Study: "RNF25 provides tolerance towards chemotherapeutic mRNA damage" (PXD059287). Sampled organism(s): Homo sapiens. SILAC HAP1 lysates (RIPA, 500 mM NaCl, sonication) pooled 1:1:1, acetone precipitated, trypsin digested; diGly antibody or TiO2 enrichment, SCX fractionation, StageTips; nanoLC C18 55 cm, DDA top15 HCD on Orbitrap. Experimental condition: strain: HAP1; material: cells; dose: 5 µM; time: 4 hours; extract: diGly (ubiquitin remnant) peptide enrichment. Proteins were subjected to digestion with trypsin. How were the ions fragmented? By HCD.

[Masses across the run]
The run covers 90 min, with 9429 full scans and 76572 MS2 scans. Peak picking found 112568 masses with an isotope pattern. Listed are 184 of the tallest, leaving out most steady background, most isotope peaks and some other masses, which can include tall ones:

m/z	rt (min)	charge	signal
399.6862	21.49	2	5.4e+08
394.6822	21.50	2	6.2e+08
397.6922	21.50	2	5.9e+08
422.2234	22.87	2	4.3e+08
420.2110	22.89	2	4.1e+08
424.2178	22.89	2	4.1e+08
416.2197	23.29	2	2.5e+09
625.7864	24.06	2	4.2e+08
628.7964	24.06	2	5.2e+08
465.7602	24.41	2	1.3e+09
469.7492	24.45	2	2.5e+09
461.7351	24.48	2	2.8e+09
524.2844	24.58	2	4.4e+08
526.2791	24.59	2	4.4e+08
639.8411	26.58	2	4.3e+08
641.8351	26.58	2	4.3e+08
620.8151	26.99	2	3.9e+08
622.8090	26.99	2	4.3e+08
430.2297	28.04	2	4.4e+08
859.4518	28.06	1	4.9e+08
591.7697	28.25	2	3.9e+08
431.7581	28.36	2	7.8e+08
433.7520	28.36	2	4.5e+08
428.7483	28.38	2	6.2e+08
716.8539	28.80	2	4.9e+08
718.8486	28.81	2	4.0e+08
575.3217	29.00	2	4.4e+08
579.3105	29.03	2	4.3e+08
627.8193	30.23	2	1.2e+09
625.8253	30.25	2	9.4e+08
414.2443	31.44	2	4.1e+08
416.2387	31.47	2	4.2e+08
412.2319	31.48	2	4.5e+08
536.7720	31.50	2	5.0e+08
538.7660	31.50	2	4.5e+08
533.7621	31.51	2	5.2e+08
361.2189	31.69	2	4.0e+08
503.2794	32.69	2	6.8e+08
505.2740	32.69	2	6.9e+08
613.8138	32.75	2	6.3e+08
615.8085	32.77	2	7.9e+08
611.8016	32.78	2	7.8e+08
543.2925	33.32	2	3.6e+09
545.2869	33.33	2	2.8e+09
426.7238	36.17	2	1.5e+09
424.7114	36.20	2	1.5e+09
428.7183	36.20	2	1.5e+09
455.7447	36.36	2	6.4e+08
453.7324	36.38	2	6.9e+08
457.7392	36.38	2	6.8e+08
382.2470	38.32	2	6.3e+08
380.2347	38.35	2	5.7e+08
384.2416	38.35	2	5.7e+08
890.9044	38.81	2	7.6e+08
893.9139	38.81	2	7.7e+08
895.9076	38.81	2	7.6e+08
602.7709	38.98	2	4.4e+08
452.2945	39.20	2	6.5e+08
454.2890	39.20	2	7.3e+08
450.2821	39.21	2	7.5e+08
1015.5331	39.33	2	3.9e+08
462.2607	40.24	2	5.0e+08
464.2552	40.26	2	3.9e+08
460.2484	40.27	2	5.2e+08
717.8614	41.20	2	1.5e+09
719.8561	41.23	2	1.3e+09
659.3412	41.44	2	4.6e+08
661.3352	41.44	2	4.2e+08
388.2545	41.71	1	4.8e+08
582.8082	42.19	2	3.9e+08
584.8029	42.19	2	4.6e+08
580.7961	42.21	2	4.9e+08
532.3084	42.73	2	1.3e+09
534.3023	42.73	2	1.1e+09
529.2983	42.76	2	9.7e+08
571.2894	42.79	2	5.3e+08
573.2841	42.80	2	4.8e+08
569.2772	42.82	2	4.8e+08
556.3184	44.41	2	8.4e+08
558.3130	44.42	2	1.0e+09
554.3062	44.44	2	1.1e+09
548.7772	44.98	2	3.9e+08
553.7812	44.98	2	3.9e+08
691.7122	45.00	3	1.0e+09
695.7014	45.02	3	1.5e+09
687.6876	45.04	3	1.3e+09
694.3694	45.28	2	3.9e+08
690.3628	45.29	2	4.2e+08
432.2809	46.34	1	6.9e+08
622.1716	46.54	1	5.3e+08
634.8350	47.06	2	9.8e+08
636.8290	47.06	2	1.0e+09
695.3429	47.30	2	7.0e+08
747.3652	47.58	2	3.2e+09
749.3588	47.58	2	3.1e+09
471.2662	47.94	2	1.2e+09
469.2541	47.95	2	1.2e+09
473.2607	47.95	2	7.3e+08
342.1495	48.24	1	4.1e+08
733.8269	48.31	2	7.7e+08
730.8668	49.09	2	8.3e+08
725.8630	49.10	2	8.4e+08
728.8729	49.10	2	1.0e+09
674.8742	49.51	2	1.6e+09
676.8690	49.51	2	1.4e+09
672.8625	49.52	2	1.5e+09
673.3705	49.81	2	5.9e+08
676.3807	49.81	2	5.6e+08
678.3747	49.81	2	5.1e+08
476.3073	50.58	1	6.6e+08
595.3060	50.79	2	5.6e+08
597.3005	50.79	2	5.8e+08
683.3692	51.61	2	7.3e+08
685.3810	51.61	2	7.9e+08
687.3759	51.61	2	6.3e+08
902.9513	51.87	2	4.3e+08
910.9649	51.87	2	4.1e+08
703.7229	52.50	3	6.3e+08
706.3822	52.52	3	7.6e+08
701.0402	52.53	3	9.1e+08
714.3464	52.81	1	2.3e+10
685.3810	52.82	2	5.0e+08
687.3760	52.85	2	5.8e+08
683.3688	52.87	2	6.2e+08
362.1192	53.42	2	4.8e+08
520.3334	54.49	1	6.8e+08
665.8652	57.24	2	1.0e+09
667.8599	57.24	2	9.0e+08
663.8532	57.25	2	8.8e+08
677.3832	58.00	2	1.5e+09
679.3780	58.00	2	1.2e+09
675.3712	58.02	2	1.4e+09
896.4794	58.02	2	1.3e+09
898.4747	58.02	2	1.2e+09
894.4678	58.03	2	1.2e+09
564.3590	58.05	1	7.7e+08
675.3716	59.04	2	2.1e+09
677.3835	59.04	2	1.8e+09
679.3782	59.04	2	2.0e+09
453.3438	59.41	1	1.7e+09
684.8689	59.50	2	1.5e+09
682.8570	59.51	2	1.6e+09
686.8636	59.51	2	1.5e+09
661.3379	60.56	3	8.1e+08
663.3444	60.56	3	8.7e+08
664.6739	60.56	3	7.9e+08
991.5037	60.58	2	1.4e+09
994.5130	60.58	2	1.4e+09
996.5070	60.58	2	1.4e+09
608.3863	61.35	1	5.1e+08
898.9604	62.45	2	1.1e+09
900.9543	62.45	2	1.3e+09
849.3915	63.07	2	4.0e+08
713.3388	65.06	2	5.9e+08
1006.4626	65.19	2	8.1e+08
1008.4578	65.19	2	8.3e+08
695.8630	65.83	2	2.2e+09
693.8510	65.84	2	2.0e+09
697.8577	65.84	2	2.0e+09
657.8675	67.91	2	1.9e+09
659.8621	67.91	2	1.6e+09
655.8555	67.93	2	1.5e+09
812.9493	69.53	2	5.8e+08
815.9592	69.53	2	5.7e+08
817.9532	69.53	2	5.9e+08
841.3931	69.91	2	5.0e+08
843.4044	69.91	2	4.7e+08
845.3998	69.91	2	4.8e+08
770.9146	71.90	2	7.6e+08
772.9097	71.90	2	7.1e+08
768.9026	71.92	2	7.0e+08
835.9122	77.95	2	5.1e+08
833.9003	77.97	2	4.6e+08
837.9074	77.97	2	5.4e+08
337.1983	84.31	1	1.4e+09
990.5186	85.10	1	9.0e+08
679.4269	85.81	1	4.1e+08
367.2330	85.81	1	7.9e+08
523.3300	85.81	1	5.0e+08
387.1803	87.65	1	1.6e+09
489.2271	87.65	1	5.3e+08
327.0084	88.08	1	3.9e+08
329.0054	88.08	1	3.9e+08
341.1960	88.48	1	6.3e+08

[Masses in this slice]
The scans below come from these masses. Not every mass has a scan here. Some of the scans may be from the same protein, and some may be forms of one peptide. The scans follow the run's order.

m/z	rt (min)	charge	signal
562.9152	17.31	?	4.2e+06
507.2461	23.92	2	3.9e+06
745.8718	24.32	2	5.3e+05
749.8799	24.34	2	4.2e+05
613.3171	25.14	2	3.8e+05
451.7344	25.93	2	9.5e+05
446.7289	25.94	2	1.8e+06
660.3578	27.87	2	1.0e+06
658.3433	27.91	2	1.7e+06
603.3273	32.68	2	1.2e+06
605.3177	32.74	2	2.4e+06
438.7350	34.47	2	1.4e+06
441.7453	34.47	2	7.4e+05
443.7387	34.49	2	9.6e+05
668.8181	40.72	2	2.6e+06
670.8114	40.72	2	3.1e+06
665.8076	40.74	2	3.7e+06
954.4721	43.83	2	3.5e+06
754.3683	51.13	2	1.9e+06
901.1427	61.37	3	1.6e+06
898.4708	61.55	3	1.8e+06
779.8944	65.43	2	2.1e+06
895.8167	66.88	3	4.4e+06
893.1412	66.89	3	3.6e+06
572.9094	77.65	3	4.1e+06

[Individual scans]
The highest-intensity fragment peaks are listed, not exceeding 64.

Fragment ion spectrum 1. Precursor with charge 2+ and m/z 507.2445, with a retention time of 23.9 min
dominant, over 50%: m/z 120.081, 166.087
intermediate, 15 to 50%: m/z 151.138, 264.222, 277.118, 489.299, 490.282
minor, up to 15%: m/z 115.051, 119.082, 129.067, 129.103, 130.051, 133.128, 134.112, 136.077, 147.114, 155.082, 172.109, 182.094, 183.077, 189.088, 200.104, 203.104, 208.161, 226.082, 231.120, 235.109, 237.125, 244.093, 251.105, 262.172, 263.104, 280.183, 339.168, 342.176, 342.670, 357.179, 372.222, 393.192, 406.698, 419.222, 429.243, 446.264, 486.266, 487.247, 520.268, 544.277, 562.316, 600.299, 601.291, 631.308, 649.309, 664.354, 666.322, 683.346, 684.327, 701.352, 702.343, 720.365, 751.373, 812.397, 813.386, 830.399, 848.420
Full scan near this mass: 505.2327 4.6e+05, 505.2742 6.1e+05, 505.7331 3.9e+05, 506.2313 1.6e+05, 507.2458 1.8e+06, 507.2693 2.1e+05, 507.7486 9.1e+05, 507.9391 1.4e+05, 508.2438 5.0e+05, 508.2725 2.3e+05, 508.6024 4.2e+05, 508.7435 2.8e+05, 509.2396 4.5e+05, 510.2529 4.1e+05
Putative peptide: FDSPESAEK[Label:2H(4)]
Estimated probability: 40%
Marked peaks: 120.081 (immonium F); 133.128 (y_1-H2O); 134.112 (y_1-NH3); 151.138 (y_1); 235.109 (a_2); 262.172 (y_2-H2O); 263.104 (b_2); 280.183 (y_2); 664.354 (y_6); 751.373 (y_7)

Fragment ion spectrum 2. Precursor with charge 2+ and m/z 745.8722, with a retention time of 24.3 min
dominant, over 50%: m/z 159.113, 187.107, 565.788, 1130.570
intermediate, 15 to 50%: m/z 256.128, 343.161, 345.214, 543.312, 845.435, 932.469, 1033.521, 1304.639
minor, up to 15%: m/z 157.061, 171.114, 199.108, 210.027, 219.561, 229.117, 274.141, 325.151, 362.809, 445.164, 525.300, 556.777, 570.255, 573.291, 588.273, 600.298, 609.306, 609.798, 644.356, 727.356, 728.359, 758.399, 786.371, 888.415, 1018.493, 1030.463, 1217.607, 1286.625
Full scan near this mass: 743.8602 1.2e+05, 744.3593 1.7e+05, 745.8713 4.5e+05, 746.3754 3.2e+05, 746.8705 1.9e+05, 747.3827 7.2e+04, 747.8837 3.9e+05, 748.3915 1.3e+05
Putative peptide: SVSSPTSSNTPTPTK
Estimated probability: 99%
Marked peaks: 159.113 (a_2); 171.114 (internal PT-CO); 187.107 (b_2); 199.108 (internal PT); 256.128 (b_3-H2O); 274.141 (b_3); 343.161 (b_4-H2O); 345.214 (y_3); 525.300 (y_5-H2O); 543.312 (y_5); 556.777 (y_11-H2O^2); 565.788 (y_11^2); 600.298 (y_12-H2O^2); 609.306 (y_12^2); 644.356 (y_6); 758.399 (y_7); 845.435 (y_8); 932.469 (y_9); 1033.521 (y_10); 1130.570 (y_11); 1217.607 (y_12); 1286.625 (y_13-H2O); 1304.639 (y_13)

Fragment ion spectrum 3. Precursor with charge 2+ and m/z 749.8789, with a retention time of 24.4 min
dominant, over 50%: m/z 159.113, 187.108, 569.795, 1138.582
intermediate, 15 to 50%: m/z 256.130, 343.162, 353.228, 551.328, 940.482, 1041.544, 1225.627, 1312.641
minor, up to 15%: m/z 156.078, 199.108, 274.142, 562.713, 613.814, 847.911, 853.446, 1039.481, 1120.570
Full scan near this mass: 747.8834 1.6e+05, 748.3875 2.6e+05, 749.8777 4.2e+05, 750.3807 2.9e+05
Relative to scan 2, the neutral mass is about 8.01 Da heavier. Shared peaks include scan 2's b_2 and b_3. Moved by the same mass: that scan's y_3 to 353.228, y_5 to 551.328, y_8 to 853.446, y_9 to 940.482, y_11 to 1138.582.
Putative peptide: SVSSPTSSNTPTPTK[Label:13C(6)15N(2)]
Estimated probability: 99%
Marked peaks: 159.113 (a_2); 187.108 (b_2); 199.108 (internal PT); 256.130 (b_3-H2O); 274.142 (b_3); 343.162 (b_4-H2O); 353.228 (y_3); 551.328 (y_5); 569.795 (y_11^2); 853.446 (y_8); 940.482 (y_9); 1120.570 (y_11-H2O); 1138.582 (y_11); 1225.627 (y_12); 1312.641 (y_13)

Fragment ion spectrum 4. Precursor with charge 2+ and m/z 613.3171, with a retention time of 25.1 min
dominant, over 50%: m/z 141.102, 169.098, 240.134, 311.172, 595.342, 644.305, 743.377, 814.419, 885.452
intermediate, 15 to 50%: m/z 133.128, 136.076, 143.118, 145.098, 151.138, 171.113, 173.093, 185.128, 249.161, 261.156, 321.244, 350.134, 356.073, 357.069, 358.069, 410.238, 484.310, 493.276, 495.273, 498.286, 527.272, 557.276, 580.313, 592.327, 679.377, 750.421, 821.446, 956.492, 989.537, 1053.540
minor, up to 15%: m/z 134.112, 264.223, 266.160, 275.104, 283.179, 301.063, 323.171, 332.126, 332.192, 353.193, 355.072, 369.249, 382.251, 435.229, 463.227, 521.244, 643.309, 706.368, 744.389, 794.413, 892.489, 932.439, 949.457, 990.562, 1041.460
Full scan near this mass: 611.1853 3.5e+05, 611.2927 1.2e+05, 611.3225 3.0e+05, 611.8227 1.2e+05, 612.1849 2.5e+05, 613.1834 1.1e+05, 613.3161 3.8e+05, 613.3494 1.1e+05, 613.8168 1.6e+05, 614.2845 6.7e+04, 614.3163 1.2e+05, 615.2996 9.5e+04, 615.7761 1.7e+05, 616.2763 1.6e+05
Putative peptide: TAPAAAVSPM[Oxidation]QR[Label:13C(6)15N(4)]
Estimated probability: 99%
Marked peaks: 145.098 (a_2); 173.093 (b_2); 185.128 (y_1); 240.134 (internal APA); 311.172 (internal APAA); 323.171 (b_4-H2O); 332.126 (internal SPM[Oxidation]); 410.238 (internal PAAAV); 493.276 (y_4-CH4SO); 495.273 (y_10-CH4SO^2); 527.272 (y_10^2); 557.276 (y_4); 580.313 (y_5-CH4SO); 644.305 (y_5); 679.377 (y_6-CH4SO); 743.377 (y_6); 750.421 (y_7-CH4SO); 814.419 (y_7); 885.452 (y_8); 892.489 (y_9-CH4SO); 956.492 (y_9); 989.537 (y_10-CH4SO); 1053.540 (y_10)

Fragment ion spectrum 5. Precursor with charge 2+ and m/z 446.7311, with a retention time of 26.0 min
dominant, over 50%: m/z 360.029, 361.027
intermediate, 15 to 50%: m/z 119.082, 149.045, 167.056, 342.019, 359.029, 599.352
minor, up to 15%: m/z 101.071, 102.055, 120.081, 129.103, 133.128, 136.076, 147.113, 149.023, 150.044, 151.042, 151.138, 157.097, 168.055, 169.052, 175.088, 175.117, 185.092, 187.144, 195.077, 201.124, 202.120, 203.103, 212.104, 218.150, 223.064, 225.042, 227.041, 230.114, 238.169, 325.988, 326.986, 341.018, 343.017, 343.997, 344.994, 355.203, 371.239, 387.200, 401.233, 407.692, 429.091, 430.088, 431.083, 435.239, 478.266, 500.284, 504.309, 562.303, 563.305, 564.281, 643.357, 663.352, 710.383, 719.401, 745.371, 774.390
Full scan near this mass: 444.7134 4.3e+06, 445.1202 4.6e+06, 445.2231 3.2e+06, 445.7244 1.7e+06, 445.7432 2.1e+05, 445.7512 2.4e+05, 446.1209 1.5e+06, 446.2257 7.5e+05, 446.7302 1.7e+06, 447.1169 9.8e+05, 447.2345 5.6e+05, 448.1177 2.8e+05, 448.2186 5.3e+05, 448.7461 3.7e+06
Putative peptide: TQVELM[Oxidation]R
Estimated probability: 90%
Marked peaks: 101.071 (immonium Q); 102.055 (immonium E); 175.117 (y_1); 202.120 (a_2); 212.104 (b_2-H2O); 230.114 (b_2); 371.239 (y_3-CH4SO); 387.200 (y_6-H2O^2); 435.239 (y_3); 500.284 (y_4-CH4SO); 564.281 (y_4); 599.352 (y_5-CH4SO); 663.352 (y_5)

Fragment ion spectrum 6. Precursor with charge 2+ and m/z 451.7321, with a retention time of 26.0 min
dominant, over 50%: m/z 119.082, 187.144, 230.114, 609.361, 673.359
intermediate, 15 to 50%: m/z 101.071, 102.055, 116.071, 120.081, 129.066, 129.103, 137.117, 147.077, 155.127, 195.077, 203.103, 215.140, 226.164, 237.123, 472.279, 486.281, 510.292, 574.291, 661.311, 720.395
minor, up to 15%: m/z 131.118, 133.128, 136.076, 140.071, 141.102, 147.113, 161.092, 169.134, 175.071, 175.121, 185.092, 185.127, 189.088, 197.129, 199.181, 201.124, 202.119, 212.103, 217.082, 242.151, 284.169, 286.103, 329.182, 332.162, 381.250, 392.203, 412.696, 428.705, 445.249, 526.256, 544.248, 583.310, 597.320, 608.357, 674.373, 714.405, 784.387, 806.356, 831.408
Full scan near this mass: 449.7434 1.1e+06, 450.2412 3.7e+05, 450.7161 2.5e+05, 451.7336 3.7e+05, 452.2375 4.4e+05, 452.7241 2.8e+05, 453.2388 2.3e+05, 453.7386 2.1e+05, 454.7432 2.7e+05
Against scan 5, this peptide measures about 10.00 Da heavier. Recurring here: scan 5's b_2. Shifted by that mass: that scan's y_3 to 445.249, y_4 to 574.291, y_5 to 673.359.
Putative peptide: TQVELM[Oxidation]R[Label:13C(6)15N(4)]
Estimated probability: 90%
Marked peaks: 101.071 (immonium Q); 102.055 (immonium E); 185.127 (y_1); 202.119 (a_2); 212.103 (b_2-H2O); 230.114 (b_2); 329.182 (b_3); 332.162 (y_2); 381.250 (y_3-CH4SO); 392.203 (y_6-H2O^2); 445.249 (y_3); 510.292 (y_4-CH4SO); 574.291 (y_4); 609.361 (y_5-CH4SO); 673.359 (y_5); 784.387 (y_6-NH3)

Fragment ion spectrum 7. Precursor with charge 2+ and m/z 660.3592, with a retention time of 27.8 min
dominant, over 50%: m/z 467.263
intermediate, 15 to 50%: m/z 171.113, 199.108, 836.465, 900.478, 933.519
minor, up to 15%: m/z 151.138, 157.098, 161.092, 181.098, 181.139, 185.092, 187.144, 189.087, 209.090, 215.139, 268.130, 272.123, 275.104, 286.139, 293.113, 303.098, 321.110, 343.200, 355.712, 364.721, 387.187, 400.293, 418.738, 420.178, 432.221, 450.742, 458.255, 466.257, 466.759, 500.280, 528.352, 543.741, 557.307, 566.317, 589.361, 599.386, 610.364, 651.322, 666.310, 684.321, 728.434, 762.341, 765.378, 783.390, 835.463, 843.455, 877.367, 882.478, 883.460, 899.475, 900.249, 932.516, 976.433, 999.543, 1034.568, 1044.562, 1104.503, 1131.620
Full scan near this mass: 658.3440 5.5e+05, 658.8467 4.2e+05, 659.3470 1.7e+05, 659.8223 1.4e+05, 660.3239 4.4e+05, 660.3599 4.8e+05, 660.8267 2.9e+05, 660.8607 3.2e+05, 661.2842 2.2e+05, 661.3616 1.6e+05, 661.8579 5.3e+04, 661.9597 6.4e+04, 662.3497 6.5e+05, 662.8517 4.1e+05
Putative peptide: TSPTPPESATTVK[Label:2H(4)]
Estimated probability: 90%
Marked peaks: 151.138 (y_1); 157.098 (internal SP-CO); 161.092 (a_2); 171.113 (internal PT-CO); 181.098 (internal PT-H2O); 185.092 (internal SP); 189.087 (b_2); 199.108 (internal PT); 268.130 (b_3-H2O); 286.139 (b_3); 387.187 (b_4); 418.738 (y_8^2); 458.255 (y_9-H2O^2); 467.263 (y_9^2); 557.307 (y_11-H2O^2); 566.317 (y_11^2); 610.364 (y_6); 836.465 (y_8); 933.519 (y_9); 1034.568 (y_10); 1131.620 (y_11)

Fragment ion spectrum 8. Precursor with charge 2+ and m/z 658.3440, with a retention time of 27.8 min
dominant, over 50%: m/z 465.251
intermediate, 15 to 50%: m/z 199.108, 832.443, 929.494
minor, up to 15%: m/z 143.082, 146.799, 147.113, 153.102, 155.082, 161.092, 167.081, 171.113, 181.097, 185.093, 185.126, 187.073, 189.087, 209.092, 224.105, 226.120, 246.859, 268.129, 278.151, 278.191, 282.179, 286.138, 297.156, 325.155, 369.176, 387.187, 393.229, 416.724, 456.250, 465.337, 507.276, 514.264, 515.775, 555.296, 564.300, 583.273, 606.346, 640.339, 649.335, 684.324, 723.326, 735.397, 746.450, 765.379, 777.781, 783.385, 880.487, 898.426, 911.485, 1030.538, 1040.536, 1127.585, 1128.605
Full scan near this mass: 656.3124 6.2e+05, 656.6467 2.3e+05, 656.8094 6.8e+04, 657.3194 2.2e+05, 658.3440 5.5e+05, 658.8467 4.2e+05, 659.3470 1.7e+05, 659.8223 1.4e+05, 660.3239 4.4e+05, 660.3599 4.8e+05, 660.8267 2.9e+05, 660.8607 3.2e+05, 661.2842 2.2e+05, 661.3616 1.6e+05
Against scan 7, this peptide measures about 4.03 Da lighter. Shared peaks include that scan's b_2, b_3 and b_4. Moved by the same mass, divided by the ion's charge: scan 7's y_1 to 147.113, y_6 to 606.346, y_8 to 832.443, y_8^2 to 416.724, y_9 to 929.494.
Putative peptide: TSPTPPESATTVK
Estimated probability: 99%
Marked peaks: 147.113 (y_1); 161.092 (a_2); 167.081 (internal SP-H2O); 171.113 (internal PT-CO); 181.097 (internal PT-H2O); 185.093 (internal SP); 189.087 (b_2); 199.108 (internal PT); 268.129 (b_3-H2O); 286.138 (b_3); 369.176 (b_4-H2O); 387.187 (b_4); 416.724 (y_8^2); 456.250 (y_9-H2O^2); 465.251 (y_9^2); 515.775 (y_10^2); 555.296 (y_11-H2O^2); 564.300 (y_11^2); 583.273 (internal PPESAT); 606.346 (y_6); 649.335 (precursor-H2O^2); 735.397 (y_7); 832.443 (y_8); 911.485 (y_9-H2O); 929.494 (y_9); 1030.538 (y_10); 1127.585 (y_11)

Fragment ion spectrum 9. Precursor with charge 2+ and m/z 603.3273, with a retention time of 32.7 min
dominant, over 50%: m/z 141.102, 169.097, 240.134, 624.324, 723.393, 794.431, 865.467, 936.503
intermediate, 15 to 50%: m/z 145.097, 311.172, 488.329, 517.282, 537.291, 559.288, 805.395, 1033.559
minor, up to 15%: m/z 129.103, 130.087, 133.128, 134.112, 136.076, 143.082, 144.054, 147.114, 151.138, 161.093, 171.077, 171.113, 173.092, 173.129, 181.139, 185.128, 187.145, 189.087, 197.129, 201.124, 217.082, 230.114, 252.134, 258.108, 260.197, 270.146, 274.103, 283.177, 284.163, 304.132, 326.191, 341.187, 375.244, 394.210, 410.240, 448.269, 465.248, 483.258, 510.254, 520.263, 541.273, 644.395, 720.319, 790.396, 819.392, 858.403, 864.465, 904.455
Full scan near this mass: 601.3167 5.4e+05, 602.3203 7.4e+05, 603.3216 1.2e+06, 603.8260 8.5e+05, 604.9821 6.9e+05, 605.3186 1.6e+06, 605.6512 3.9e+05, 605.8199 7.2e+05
Relative to scan 4, the neutral mass is about 19.98 Da lighter. Recurring here: that scan's b_2. Shifted by that mass: that scan's y_4 to 537.291, y_5 to 624.324, y_6 to 723.393, y_7 to 794.431, y_8 to 865.467.
Putative peptide: TAPAAAVSPMQR[Label:13C(6)]
Estimated probability: 99%
Marked peaks: 141.102 (internal AP-CO); 143.082 (internal AA); 145.097 (a_2); 169.097 (internal AP); 171.113 (internal AV); 173.092 (b_2); 181.139 (y_1); 240.134 (internal APA); 252.134 (b_3-H2O); 270.146 (b_3); 284.163 (internal VSP); 311.172 (internal APAA); 341.187 (b_4); 394.210 (b_5-H2O); 410.240 (internal PAAAV); 465.248 (b_6-H2O); 483.258 (b_6); 517.282 (y_10^2); 520.263 (y_4-NH3); 537.291 (y_4); 624.324 (y_5); 723.393 (y_6); 794.431 (y_7); 865.467 (y_8); 936.503 (y_9); 1033.559 (y_10)

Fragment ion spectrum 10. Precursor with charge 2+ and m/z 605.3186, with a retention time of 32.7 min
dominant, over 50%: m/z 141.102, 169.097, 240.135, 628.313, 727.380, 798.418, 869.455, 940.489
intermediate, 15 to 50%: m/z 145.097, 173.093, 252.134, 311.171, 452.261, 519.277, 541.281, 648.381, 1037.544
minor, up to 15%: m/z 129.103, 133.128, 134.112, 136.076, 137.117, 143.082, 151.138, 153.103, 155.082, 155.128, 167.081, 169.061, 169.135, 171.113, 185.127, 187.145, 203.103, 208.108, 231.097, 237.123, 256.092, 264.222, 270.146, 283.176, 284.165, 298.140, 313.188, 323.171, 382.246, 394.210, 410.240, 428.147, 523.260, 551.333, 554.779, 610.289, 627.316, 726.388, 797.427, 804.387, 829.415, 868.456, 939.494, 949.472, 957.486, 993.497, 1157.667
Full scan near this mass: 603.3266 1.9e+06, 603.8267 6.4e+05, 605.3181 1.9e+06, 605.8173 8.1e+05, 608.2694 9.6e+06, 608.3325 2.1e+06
Compared with scan 4, this peptide measures about 16.00 Da lighter. Shared peaks include scan 4's b_2 and y_1. Shifted by that mass: that scan's y_4 to 541.281, y_5 to 628.313, y_6 to 727.380, y_7 to 798.418, y_8 to 869.455.
Putative peptide: TAPAAAVSPMQR[Label:13C(6)15N(4)]
Estimated probability: 99%
Marked peaks: 141.102 (internal AP-CO); 143.082 (internal AA); 145.097 (a_2); 155.082 (b_2-H2O); 169.097 (internal AP); 171.113 (internal AV); 173.093 (b_2); 185.127 (y_1); 240.135 (internal APA); 252.134 (b_3-H2O); 270.146 (b_3); 311.171 (internal APAA); 313.188 (y_2); 323.171 (b_4-H2O); 394.210 (b_5-H2O); 410.240 (internal PAAAV); 519.277 (y_10^2); 541.281 (y_4); 628.313 (y_5); 727.380 (y_6); 798.418 (y_7); 869.455 (y_8); 940.489 (y_9); 1037.544 (y_10)

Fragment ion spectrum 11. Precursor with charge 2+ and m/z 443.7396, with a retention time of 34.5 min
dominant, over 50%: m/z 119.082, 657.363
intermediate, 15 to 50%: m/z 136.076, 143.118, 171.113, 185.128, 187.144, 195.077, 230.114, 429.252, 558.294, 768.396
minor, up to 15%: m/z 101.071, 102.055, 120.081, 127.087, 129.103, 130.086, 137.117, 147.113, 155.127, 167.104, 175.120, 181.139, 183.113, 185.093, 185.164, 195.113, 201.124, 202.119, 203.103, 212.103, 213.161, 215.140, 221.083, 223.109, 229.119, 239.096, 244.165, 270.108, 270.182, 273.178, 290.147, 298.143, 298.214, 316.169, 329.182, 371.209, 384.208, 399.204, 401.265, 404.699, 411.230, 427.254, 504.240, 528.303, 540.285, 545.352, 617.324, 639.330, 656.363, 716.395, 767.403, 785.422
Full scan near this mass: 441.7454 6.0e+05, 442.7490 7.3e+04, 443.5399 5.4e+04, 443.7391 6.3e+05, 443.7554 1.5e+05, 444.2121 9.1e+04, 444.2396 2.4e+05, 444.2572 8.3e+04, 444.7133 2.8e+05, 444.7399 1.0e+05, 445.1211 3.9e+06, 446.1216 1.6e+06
Relative to scan 6, the neutral mass is about 15.99 Da lighter. Shared peaks include scan 6's b_2, b_3 and y_1. Shifted by that mass: that scan's y_2 to 316.169, y_4 to 558.294, y_5 to 657.363.
Putative peptide: TQVELMR[Label:13C(6)15N(4)]
Estimated probability: 99%
Marked peaks: 101.071 (immonium Q); 102.055 (immonium E); 185.128 (y_1); 201.124 (internal VE-CO); 202.119 (a_2); 212.103 (b_2-H2O); 229.119 (internal VE); 230.114 (b_2); 316.169 (y_2); 329.182 (b_3); 384.208 (y_6-H2O^2); 429.252 (y_3); 540.285 (y_4-H2O); 558.294 (y_4); 657.363 (y_5); 768.396 (y_6-NH3); 785.422 (y_6)

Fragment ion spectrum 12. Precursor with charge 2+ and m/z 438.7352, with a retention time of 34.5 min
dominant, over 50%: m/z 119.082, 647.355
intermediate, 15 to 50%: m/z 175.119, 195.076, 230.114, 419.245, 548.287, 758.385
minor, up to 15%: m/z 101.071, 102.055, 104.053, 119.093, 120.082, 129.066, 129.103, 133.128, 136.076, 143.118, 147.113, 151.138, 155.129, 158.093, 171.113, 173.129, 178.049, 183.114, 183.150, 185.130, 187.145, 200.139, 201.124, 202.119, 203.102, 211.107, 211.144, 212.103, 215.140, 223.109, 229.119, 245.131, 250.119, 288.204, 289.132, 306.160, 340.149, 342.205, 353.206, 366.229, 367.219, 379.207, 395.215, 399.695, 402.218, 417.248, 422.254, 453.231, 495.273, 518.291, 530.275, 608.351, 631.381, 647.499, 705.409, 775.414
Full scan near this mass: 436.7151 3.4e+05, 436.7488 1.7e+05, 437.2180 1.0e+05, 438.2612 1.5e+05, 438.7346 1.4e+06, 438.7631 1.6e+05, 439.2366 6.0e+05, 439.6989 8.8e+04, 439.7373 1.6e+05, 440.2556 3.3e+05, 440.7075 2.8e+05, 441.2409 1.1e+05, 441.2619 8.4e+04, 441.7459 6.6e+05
Against scan 11, this peptide measures about 10.01 Da lighter. Recurring here: scan 11's b_2. Moved by the same mass: scan 11's y_1 to 175.119, y_2 to 306.160, y_3 to 419.245, y_4 to 548.287, y_5 to 647.355.
Putative peptide: TQVELMR
Estimated probability: 99%
Marked peaks: 101.071 (immonium Q); 102.055 (immonium E); 104.053 (immonium M); 158.093 (y_1-NH3); 175.119 (y_1); 201.124 (internal VE-CO); 202.119 (a_2); 211.107 (internal VE-H2O); 212.103 (b_2-H2O); 229.119 (internal VE); 230.114 (b_2); 245.131 (internal LM); 289.132 (y_2-NH3); 306.160 (y_2); 342.205 (internal VEL); 379.207 (y_6-H2O^2); 402.218 (y_3-NH3); 419.245 (y_3); 530.275 (y_4-H2O); 548.287 (y_4); 647.355 (y_5); 758.385 (y_6-NH3); 775.414 (y_6)

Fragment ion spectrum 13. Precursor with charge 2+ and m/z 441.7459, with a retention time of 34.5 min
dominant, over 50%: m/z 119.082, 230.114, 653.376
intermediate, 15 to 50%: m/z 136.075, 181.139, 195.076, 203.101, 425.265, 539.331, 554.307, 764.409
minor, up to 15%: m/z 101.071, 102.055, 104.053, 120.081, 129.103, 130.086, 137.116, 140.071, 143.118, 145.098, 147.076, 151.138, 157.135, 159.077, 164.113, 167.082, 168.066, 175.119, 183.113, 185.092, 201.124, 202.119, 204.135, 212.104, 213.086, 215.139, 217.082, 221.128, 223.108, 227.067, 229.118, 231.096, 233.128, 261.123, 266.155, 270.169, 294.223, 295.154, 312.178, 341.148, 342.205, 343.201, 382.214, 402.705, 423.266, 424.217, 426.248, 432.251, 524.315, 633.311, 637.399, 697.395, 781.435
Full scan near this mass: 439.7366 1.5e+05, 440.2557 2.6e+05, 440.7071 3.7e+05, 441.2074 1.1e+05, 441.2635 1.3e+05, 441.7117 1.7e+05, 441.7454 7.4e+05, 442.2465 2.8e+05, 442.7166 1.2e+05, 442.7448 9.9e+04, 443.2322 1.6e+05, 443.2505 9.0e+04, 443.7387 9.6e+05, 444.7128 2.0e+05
Compared with scan 12, the neutral mass is about 6.02 Da heavier. The peaks in common include scan 12's b_2. Moved by the same mass: that scan's y_1 to 181.139, y_2 to 312.178, y_3 to 425.265, y_4 to 554.307, y_5 to 653.376.
Putative peptide: TQVELMR[Label:13C(6)]
Estimated probability: 99%
Marked peaks: 101.071 (immonium Q); 102.055 (immonium E); 104.053 (immonium M); 164.113 (y_1-NH3); 181.139 (y_1); 201.124 (internal VE-CO); 202.119 (a_2); 212.104 (b_2-H2O); 213.086 (b_2-NH3); 229.118 (internal VE); 230.114 (b_2); 295.154 (y_2-NH3); 312.178 (y_2); 342.205 (internal VEL); 382.214 (y_6-H2O^2); 425.265 (y_3); 554.307 (y_4); 653.376 (y_5); 764.409 (y_6-NH3); 781.435 (y_6)

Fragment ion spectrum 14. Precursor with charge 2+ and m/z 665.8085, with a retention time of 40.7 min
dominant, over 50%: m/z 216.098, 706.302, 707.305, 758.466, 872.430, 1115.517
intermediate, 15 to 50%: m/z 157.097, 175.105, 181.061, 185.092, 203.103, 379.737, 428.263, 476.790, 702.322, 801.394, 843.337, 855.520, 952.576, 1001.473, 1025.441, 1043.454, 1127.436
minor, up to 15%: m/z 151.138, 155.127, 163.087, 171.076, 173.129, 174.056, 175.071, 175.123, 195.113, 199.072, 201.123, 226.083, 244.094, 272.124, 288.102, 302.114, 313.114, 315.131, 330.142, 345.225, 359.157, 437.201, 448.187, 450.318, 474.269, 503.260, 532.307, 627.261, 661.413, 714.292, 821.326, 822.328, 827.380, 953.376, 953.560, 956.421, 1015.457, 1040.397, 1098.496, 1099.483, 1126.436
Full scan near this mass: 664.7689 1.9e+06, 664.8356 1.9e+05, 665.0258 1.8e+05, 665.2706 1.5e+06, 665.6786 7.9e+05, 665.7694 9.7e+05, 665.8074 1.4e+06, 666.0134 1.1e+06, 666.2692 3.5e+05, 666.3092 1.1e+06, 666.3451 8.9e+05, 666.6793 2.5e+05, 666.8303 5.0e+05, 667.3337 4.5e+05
Putative peptide: SQNEAVC[+125.0477]EGLR
Estimated probability: 90%
Marked peaks: 199.072 (b_2-NH3); 216.098 (b_2); 313.114 (b_3-NH3); 315.131 (internal NEA); 330.142 (b_3); 345.225 (y_3); 474.269 (y_4); 702.322 (y_5); 801.394 (y_6); 872.430 (y_7); 1001.473 (y_8); 1098.496 (y_9-NH3); 1115.517 (y_9)
Probably mixed in: TTSSMDPGDMMR (2+, m/z 664.77): 203.103 (b_2); 437.201 (y_3); 706.302 (y_6); 821.326 (y_7); 1126.436 (y_10)

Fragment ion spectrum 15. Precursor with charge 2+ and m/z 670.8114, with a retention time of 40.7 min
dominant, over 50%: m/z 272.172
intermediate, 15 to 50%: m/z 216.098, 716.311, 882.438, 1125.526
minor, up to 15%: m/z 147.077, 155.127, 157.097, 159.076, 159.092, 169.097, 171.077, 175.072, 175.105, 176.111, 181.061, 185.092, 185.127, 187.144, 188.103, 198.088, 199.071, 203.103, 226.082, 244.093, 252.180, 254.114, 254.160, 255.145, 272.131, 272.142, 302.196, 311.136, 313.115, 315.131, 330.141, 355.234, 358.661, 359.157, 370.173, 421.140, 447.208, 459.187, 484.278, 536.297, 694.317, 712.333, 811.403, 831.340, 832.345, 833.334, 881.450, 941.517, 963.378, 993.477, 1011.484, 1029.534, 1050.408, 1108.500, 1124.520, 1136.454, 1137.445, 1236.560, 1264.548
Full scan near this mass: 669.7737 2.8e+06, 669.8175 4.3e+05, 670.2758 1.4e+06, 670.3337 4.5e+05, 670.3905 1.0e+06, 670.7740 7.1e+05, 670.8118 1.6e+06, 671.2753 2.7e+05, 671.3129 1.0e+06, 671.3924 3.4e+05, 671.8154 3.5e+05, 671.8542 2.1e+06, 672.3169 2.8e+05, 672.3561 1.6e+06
Relative to scan 14, the neutral mass is about 10.01 Da heavier. The peaks in common include that scan's b_2 and b_3. Moved by the same mass: scan 14's y_3 to 355.234, y_4 to 484.278, y_5 to 712.333, y_6 to 811.403, y_7 to 882.438.
Putative peptide: SQNEAVC[+125.0477]EGLR[+10.0083]
Estimated probability: 90%
Marked peaks: 185.127 (y_1); 188.103 (a_2); 198.088 (b_2-H2O); 199.071 (b_2-NH3); 216.098 (b_2); 313.115 (b_3-NH3); 315.131 (internal NEA); 330.141 (b_3); 355.234 (y_3); 459.187 (b_4); 484.278 (y_4); 694.317 (y_5-H2O); 712.333 (y_5); 811.403 (y_6); 882.438 (y_7); 993.477 (y_8-H2O); 1011.484 (y_8); 1108.500 (y_9-NH3); 1125.526 (y_9); 1236.560 (y_10-NH3)

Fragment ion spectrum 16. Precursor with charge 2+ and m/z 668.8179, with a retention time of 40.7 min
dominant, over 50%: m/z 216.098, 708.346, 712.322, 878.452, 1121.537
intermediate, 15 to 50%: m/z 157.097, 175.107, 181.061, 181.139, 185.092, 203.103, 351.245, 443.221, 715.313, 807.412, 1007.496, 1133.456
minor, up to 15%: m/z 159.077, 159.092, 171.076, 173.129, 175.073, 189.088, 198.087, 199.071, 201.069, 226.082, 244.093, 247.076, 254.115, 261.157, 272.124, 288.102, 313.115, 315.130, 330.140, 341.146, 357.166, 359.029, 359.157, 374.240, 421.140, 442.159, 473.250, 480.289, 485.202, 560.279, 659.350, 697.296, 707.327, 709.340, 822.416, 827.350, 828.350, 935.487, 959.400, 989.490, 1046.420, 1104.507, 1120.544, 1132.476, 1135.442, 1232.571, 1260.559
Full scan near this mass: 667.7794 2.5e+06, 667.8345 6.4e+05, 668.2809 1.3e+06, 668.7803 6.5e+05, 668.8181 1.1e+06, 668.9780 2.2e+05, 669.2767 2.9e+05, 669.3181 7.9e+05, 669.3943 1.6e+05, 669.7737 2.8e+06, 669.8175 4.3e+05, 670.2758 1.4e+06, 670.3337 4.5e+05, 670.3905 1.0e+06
Against scan 14, the neutral mass is about 6.02 Da heavier. Recurring here: scan 14's b_2 and b_3. Moved by the same mass: scan 14's y_3 to 351.245, y_4 to 480.289, y_5 to 708.346, y_6 to 807.412, y_7 to 878.452.
Putative peptide: SQNEAVC[+125.0477]EGLR[+6.0201]
Estimated probability: 90%
Marked peaks: 181.139 (y_1); 198.087 (b_2-H2O); 199.071 (b_2-NH3); 216.098 (b_2); 226.082 (internal NE-H2O); 244.093 (internal NE); 313.115 (b_3-NH3); 315.130 (internal NEA); 330.140 (b_3); 351.245 (y_3); 442.159 (b_4-NH3); 480.289 (y_4); 708.346 (y_5); 807.412 (y_6); 878.452 (y_7); 989.490 (y_8-H2O); 1007.496 (y_8); 1104.507 (y_9-NH3); 1121.537 (y_9); 1232.571 (y_10-NH3)

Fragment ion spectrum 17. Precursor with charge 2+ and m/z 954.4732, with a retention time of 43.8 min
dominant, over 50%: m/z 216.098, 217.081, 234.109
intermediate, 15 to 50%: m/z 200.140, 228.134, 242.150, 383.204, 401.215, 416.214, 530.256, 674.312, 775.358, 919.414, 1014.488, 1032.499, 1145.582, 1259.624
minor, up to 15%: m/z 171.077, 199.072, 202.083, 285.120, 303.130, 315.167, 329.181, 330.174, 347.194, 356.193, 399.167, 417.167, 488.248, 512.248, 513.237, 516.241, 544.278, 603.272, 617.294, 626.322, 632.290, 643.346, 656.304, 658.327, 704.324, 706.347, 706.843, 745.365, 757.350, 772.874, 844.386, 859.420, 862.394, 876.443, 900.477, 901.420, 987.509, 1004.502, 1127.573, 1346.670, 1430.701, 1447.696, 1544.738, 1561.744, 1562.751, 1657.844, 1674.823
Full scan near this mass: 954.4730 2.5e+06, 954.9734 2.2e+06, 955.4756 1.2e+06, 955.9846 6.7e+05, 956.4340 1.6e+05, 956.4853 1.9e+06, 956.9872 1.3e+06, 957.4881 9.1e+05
Putative peptide: ASK[GG]SDATSGILNSTNIQS
Estimated probability: 99%
Marked peaks: 200.140 (internal LN-CO); 202.083 (internal NS); 216.098 (y_2-H2O); 217.081 (y_2-NH3); 228.134 (internal LN); 234.109 (y_2); 242.150 (internal IQ); 285.120 (internal NST-H2O); 303.130 (internal NST); 315.167 (internal LNS); 329.181 (y_3-H2O); 347.194 (y_3); 356.193 (internal NIQ); 383.204 (b_3-H2O); 401.215 (b_3); 416.214 (internal LNST); 488.248 (b_4); 516.241 (internal K[GG]SDA); 544.278 (y_5-H2O); 603.272 (b_5); 632.290 (y_6-NH3); 656.304 (b_6-H2O); 674.312 (b_6); 757.350 (b_7-H2O); 775.358 (b_7); 844.386 (b_8-H2O); 859.420 (y_8-NH3); 862.394 (b_8); 876.443 (y_8); 919.414 (b_9); 1004.502 (a_10); 1014.488 (b_10-H2O); 1032.499 (b_10); 1127.573 (b_11-H2O); 1145.582 (b_11); 1259.624 (b_12); 1346.670 (b_13); 1447.696 (b_14); 1561.744 (b_15); 1562.751 (b_15 isotope); 1674.823 (b_16)

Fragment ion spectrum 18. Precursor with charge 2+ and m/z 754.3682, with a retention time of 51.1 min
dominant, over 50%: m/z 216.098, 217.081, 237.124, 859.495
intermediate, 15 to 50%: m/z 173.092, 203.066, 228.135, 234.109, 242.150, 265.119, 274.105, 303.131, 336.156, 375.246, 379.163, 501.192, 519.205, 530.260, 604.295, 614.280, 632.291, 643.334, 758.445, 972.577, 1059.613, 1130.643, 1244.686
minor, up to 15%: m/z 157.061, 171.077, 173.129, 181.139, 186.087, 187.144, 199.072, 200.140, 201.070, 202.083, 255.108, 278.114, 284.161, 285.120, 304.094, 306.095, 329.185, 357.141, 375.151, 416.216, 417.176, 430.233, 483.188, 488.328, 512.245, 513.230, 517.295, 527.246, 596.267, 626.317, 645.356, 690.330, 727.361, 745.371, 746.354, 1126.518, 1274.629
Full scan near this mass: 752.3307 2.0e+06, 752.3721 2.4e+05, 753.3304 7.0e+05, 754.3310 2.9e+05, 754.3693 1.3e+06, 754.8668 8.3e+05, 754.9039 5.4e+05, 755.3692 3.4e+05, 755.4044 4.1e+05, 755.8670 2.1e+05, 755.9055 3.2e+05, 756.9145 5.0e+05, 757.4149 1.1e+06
Compared with scan 17, this peptide measures about 400.21 Da lighter. Recurring here: scan 17's y_2. Moved by the same mass: that scan's b_5 to 203.066 (b_2 here), b_6 to 274.105 (b_3 here), b_7 to 375.151 (b_4 here), b_9 to 519.205 (b_6 here), b_10 to 632.291 (b_7 here).
Putative peptide: SDATSGILNSTNIQS
Estimated probability: 99%
Marked peaks: 203.066 (b_2); 216.098 (y_2-H2O); 217.081 (y_2-NH3); 234.109 (y_2); 274.105 (b_3); 285.120 (internal NST-H2O); 303.131 (internal NST); 329.185 (y_3-H2O); 357.141 (b_4-H2O); 375.151 (b_4); 416.216 (internal LNST); 417.176 (internal NSTN); 501.192 (b_6-H2O); 519.205 (b_6); 604.295 (a_7); 614.280 (b_7-H2O); 632.291 (b_7); 727.361 (b_8-H2O); 745.371 (b_8); 1274.629 (b_13)

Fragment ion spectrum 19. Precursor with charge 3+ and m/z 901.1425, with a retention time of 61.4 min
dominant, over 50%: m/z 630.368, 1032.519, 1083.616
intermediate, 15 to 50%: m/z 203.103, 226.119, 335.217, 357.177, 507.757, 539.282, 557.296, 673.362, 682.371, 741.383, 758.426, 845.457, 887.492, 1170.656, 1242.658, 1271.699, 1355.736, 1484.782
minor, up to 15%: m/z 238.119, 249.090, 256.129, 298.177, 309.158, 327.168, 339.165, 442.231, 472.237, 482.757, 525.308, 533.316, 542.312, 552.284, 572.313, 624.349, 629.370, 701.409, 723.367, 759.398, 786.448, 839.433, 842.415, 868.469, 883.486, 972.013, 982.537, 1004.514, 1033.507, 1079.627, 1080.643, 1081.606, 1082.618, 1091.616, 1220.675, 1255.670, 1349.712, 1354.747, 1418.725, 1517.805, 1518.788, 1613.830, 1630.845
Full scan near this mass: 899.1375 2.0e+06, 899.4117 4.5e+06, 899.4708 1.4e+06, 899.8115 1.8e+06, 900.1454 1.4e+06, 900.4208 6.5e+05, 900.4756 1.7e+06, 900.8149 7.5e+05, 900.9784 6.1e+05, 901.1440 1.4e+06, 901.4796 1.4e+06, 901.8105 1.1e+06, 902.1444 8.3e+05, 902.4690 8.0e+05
Putative peptide: TTPSATSLPQTVVM[Oxidation]TSPVTLTSQTTK[Label:13C(6)15N(2)]
Estimated probability: 90%
Marked peaks: 203.103 (b_2); 238.119 (internal PSA-H2O); 256.129 (internal PSA); 298.177 (internal SLP); 309.158 (internal PQT-H2O); 327.168 (internal PQT); 357.177 (internal TPSA); 525.308 (internal PQTVV); 542.312 (y_10^2); 557.296 (internal PSATSL); 572.313 (y_5); 673.362 (y_6); 741.383 (b_8-H2O); 759.398 (b_8); 786.448 (y_7); 887.492 (y_8); 972.013 (y_18^2); 1083.616 (y_10); 1170.656 (y_11); 1271.699 (y_12); 1418.725 (y_13); 1517.805 (y_14)

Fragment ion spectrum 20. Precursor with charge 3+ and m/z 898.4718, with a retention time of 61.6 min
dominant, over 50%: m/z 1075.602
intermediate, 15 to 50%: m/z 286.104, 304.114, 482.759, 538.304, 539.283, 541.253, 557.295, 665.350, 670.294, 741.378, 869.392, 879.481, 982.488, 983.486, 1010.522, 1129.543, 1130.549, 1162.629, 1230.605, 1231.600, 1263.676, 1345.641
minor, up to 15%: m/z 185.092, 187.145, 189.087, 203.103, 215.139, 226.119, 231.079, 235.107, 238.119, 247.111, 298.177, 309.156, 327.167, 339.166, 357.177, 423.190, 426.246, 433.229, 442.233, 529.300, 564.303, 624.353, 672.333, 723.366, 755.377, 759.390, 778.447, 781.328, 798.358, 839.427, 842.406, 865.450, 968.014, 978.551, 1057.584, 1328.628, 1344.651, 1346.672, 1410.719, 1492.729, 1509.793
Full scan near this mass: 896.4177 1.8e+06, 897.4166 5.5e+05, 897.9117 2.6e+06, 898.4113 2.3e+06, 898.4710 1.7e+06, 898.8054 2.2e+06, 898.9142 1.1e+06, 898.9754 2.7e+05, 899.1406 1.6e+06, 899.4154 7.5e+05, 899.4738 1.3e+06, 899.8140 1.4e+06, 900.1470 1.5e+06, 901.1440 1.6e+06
Compared with scan 19, this peptide measures about 8.01 Da lighter. The peaks in common include that scan's b_2 and b_8. Shifted by that mass, divided by the ion's charge: that scan's y_5 to 564.303, y_6 to 665.350, y_8 to 879.481, y_10 to 1075.602, y_10^2 to 538.304.
Putative peptide: TTPSATSLPQTVVM[Oxidation]TSPVTLTSQTTK
Estimated probability: 90%
Marked peaks: 185.092 (b_2-H2O); 203.103 (b_2); 298.177 (internal SLP); 309.156 (internal PQT-H2O); 327.167 (internal PQT); 357.177 (internal TPSA); 529.300 (y_10-H2O^2); 538.304 (y_10^2); 557.295 (internal PSATSL); 564.303 (y_5); 665.350 (y_6); 741.378 (b_8-H2O); 759.390 (b_8); 879.481 (y_8); 968.014 (y_18^2); 978.551 (y_9); 1057.584 (y_10-H2O); 1075.602 (y_10); 1162.629 (y_11); 1263.676 (y_12); 1410.719 (y_13); 1509.793 (y_14)

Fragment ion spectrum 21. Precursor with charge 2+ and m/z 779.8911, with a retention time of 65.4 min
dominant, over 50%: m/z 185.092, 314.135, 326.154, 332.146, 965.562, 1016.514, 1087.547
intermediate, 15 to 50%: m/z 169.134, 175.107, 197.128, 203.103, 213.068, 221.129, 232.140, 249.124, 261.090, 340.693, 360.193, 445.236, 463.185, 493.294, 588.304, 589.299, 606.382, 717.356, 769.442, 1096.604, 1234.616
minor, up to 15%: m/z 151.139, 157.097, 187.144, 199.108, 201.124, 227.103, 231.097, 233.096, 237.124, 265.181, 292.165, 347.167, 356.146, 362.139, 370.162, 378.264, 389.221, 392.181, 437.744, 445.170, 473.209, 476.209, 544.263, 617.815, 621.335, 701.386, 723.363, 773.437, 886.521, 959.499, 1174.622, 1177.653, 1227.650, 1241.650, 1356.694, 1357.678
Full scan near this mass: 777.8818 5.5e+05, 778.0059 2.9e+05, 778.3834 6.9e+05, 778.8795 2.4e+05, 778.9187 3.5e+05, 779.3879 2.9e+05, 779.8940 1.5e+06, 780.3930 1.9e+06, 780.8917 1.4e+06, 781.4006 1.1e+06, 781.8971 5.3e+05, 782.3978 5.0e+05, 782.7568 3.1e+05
Putative peptide: TTEMMPVYLDLNK[Label:2H(4)]
Estimated probability: 99%
Marked peaks: 151.139 (y_1); 175.107 (a_2); 185.092 (b_2-H2O); 203.103 (b_2); 265.181 (y_2); 314.135 (b_3-H2O); 332.146 (b_3); 360.193 (internal PVY); 362.139 (internal TEM); 378.264 (y_3); 392.181 (internal YLD); 445.170 (b_4-H2O); 463.185 (b_4); 493.294 (y_4); 588.304 (internal PVYLD); 606.382 (y_5); 701.386 (internal PVYLDL); 769.442 (y_6); 965.562 (y_8); 1096.604 (y_9); 1227.650 (y_10); 1356.694 (y_11)

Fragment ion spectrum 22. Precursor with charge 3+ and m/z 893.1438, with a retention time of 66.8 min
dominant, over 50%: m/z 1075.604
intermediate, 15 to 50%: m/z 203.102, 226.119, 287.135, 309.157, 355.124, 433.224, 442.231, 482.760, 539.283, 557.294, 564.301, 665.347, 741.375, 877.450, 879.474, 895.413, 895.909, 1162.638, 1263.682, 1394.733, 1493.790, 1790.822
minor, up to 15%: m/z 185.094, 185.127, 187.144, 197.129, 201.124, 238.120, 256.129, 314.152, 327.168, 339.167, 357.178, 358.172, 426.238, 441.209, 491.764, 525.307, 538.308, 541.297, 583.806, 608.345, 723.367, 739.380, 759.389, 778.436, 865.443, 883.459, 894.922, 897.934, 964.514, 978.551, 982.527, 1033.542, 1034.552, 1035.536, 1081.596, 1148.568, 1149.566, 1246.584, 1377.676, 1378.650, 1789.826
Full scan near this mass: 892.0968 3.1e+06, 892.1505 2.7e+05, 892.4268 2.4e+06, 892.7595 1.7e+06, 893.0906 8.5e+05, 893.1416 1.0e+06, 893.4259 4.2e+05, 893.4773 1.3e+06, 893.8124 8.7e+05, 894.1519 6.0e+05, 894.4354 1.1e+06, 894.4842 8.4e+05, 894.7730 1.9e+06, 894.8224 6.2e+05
Relative to scan 20, this peptide measures about 15.98 Da lighter. The peaks in common include that scan's y_5, y_6, y_8, y_9, y_10, y_10^2, y_11 and y_12. Moved by the same mass: that scan's y_13 to 1394.733, y_14 to 1493.790.
Putative peptide: TTPSATSLPQTVVMTSPVTLTSQTTK
Estimated probability: 90%
Marked peaks: 185.094 (b_2-H2O); 203.102 (b_2); 238.120 (internal PSA-H2O); 256.129 (internal PSA); 309.157 (internal PQT-H2O); 327.168 (internal PQT); 357.178 (internal TPSA); 426.238 (internal SLPQ); 525.307 (internal PQTVV); 538.308 (y_10^2); 557.294 (internal PSATSL); 564.301 (y_5); 665.347 (y_6); 741.375 (b_8-H2O); 759.389 (b_8); 778.436 (y_7); 879.474 (y_8); 978.551 (y_9); 1075.604 (y_10); 1162.638 (y_11); 1263.682 (y_12); 1377.676 (y_13-NH3); 1394.733 (y_13); 1493.790 (y_14)

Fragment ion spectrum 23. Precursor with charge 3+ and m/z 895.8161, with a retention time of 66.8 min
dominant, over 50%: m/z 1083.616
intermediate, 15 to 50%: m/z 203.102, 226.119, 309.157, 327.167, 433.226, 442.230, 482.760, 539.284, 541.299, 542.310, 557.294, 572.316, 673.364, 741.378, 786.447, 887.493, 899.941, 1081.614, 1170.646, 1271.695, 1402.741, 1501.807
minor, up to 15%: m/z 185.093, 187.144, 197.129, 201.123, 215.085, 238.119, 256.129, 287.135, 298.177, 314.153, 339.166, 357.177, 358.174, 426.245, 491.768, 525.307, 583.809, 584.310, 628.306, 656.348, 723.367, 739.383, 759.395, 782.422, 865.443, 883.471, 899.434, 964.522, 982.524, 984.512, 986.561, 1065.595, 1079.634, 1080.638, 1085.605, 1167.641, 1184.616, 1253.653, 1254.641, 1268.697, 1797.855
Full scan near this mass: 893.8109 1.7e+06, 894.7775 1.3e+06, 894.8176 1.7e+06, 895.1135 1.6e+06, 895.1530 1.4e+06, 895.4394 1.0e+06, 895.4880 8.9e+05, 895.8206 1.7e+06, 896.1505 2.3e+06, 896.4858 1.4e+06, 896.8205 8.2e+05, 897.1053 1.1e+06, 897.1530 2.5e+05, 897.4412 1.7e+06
Against scan 22, this peptide measures about 8.02 Da heavier. The peaks in common include that scan's b_2 and b_8. Shifted by that mass: that scan's y_5 to 572.316, y_6 to 673.364, y_7 to 786.447, y_8 to 887.493, y_9 to 986.561.
Putative peptide: TTPSATSLPQTVVMTSPVTLTSQTTK[Label:13C(6)15N(2)]
Estimated probability: 90%
Marked peaks: 185.093 (b_2-H2O); 197.129 (internal PV); 201.123 (internal SL); 203.102 (b_2); 226.119 (internal PQ); 238.119 (internal PSA-H2O); 256.129 (internal PSA); 298.177 (internal SLP); 309.157 (internal PQT-H2O); 327.167 (internal PQT); 357.177 (internal TPSA); 525.307 (internal PQTVV); 542.310 (y_10^2); 557.294 (internal PSATSL); 572.316 (y_5); 656.348 (internal PQTVVM); 673.364 (y_6); 741.378 (b_8-H2O); 759.395 (b_8); 786.447 (y_7); 887.493 (y_8); 984.512 (b_10); 986.561 (y_9); 1065.595 (y_10-H2O); 1083.616 (y_10); 1170.646 (y_11); 1184.616 (b_12); 1271.695 (y_12); 1402.741 (y_13); 1501.807 (y_14)

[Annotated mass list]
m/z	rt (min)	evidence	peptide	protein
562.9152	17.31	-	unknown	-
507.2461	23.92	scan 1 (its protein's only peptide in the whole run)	FDSPESAEK[Label:2H(4)] (only a guess)	MYEF2, if the peptide is right (rests on one peptide)
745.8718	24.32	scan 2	SVSSPTSSNTPTPTK	SPECC1
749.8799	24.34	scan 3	SVSSPTSSNTPTPTK[Label:13C(6)15N(2)]	SPECC1
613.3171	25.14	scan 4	TAPAAAVSPM[Oxidation]QR[Label:13C(6)15N(4)]	SPECC1
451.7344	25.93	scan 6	TQVELM[Oxidation]R[Label:13C(6)15N(4)]	PRC1
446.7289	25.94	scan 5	TQVELM[Oxidation]R	PRC1
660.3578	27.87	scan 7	TSPTPPESATTVK[Label:2H(4)]	SPECC1
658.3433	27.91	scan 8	TSPTPPESATTVK	SPECC1
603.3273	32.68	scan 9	TAPAAAVSPMQR[Label:13C(6)]	SPECC1
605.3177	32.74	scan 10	TAPAAAVSPMQR[Label:13C(6)15N(4)]	SPECC1
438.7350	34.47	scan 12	TQVELMR	PRC1
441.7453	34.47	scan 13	TQVELMR[Label:13C(6)]	PRC1
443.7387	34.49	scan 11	TQVELMR[Label:13C(6)15N(4)]	PRC1
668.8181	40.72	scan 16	SQNEAVC[+125.0477]EGLR[+6.0201]	PRC1
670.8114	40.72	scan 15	SQNEAVC[+125.0477]EGLR[+10.0083]	PRC1
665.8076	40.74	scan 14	SQNEAVC[+125.0477]EGLR	PRC1
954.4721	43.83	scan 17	ASK[GG]SDATSGILNSTNIQS	PRC1
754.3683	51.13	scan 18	SDATSGILNSTNIQS	PRC1
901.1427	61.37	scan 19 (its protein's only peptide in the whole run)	TTPSATSLPQTVVM[Oxidation]TSPVTLTSQTTK[Label:13C(6)15N(2)]	ATF1 (rests on one peptide)
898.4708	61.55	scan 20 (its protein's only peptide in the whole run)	TTPSATSLPQTVVM[Oxidation]TSPVTLTSQTTK	ATF1 (rests on one peptide)
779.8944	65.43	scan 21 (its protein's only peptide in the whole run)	TTEMMPVYLDLNK[Label:2H(4)]	HERC5 (rests on one peptide)
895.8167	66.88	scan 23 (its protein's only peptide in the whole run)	TTPSATSLPQTVVMTSPVTLTSQTTK[Label:13C(6)15N(2)]	ATF1 (rests on one peptide)
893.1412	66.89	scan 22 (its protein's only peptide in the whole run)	TTPSATSLPQTVVMTSPVTLTSQTTK	ATF1 (rests on one peptide)
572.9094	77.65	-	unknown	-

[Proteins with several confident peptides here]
- Scans 2, 3, 4, 7, 8, 9 and 10: 3 peptides of Cytospin-B (SPECC1, Q5M775). These scans cover residues 131-145, 809-821 and 856-867 of its 1068 residues.
- Scans 5, 6, 11, 12, 13, 14, 15, 16, 17 and 18: 4 peptides of Protein regulator of cytokinesis 1 (PRC1, O43663). These scans cover residues 105-111, 230-240 and 603-620 of its 620 residues.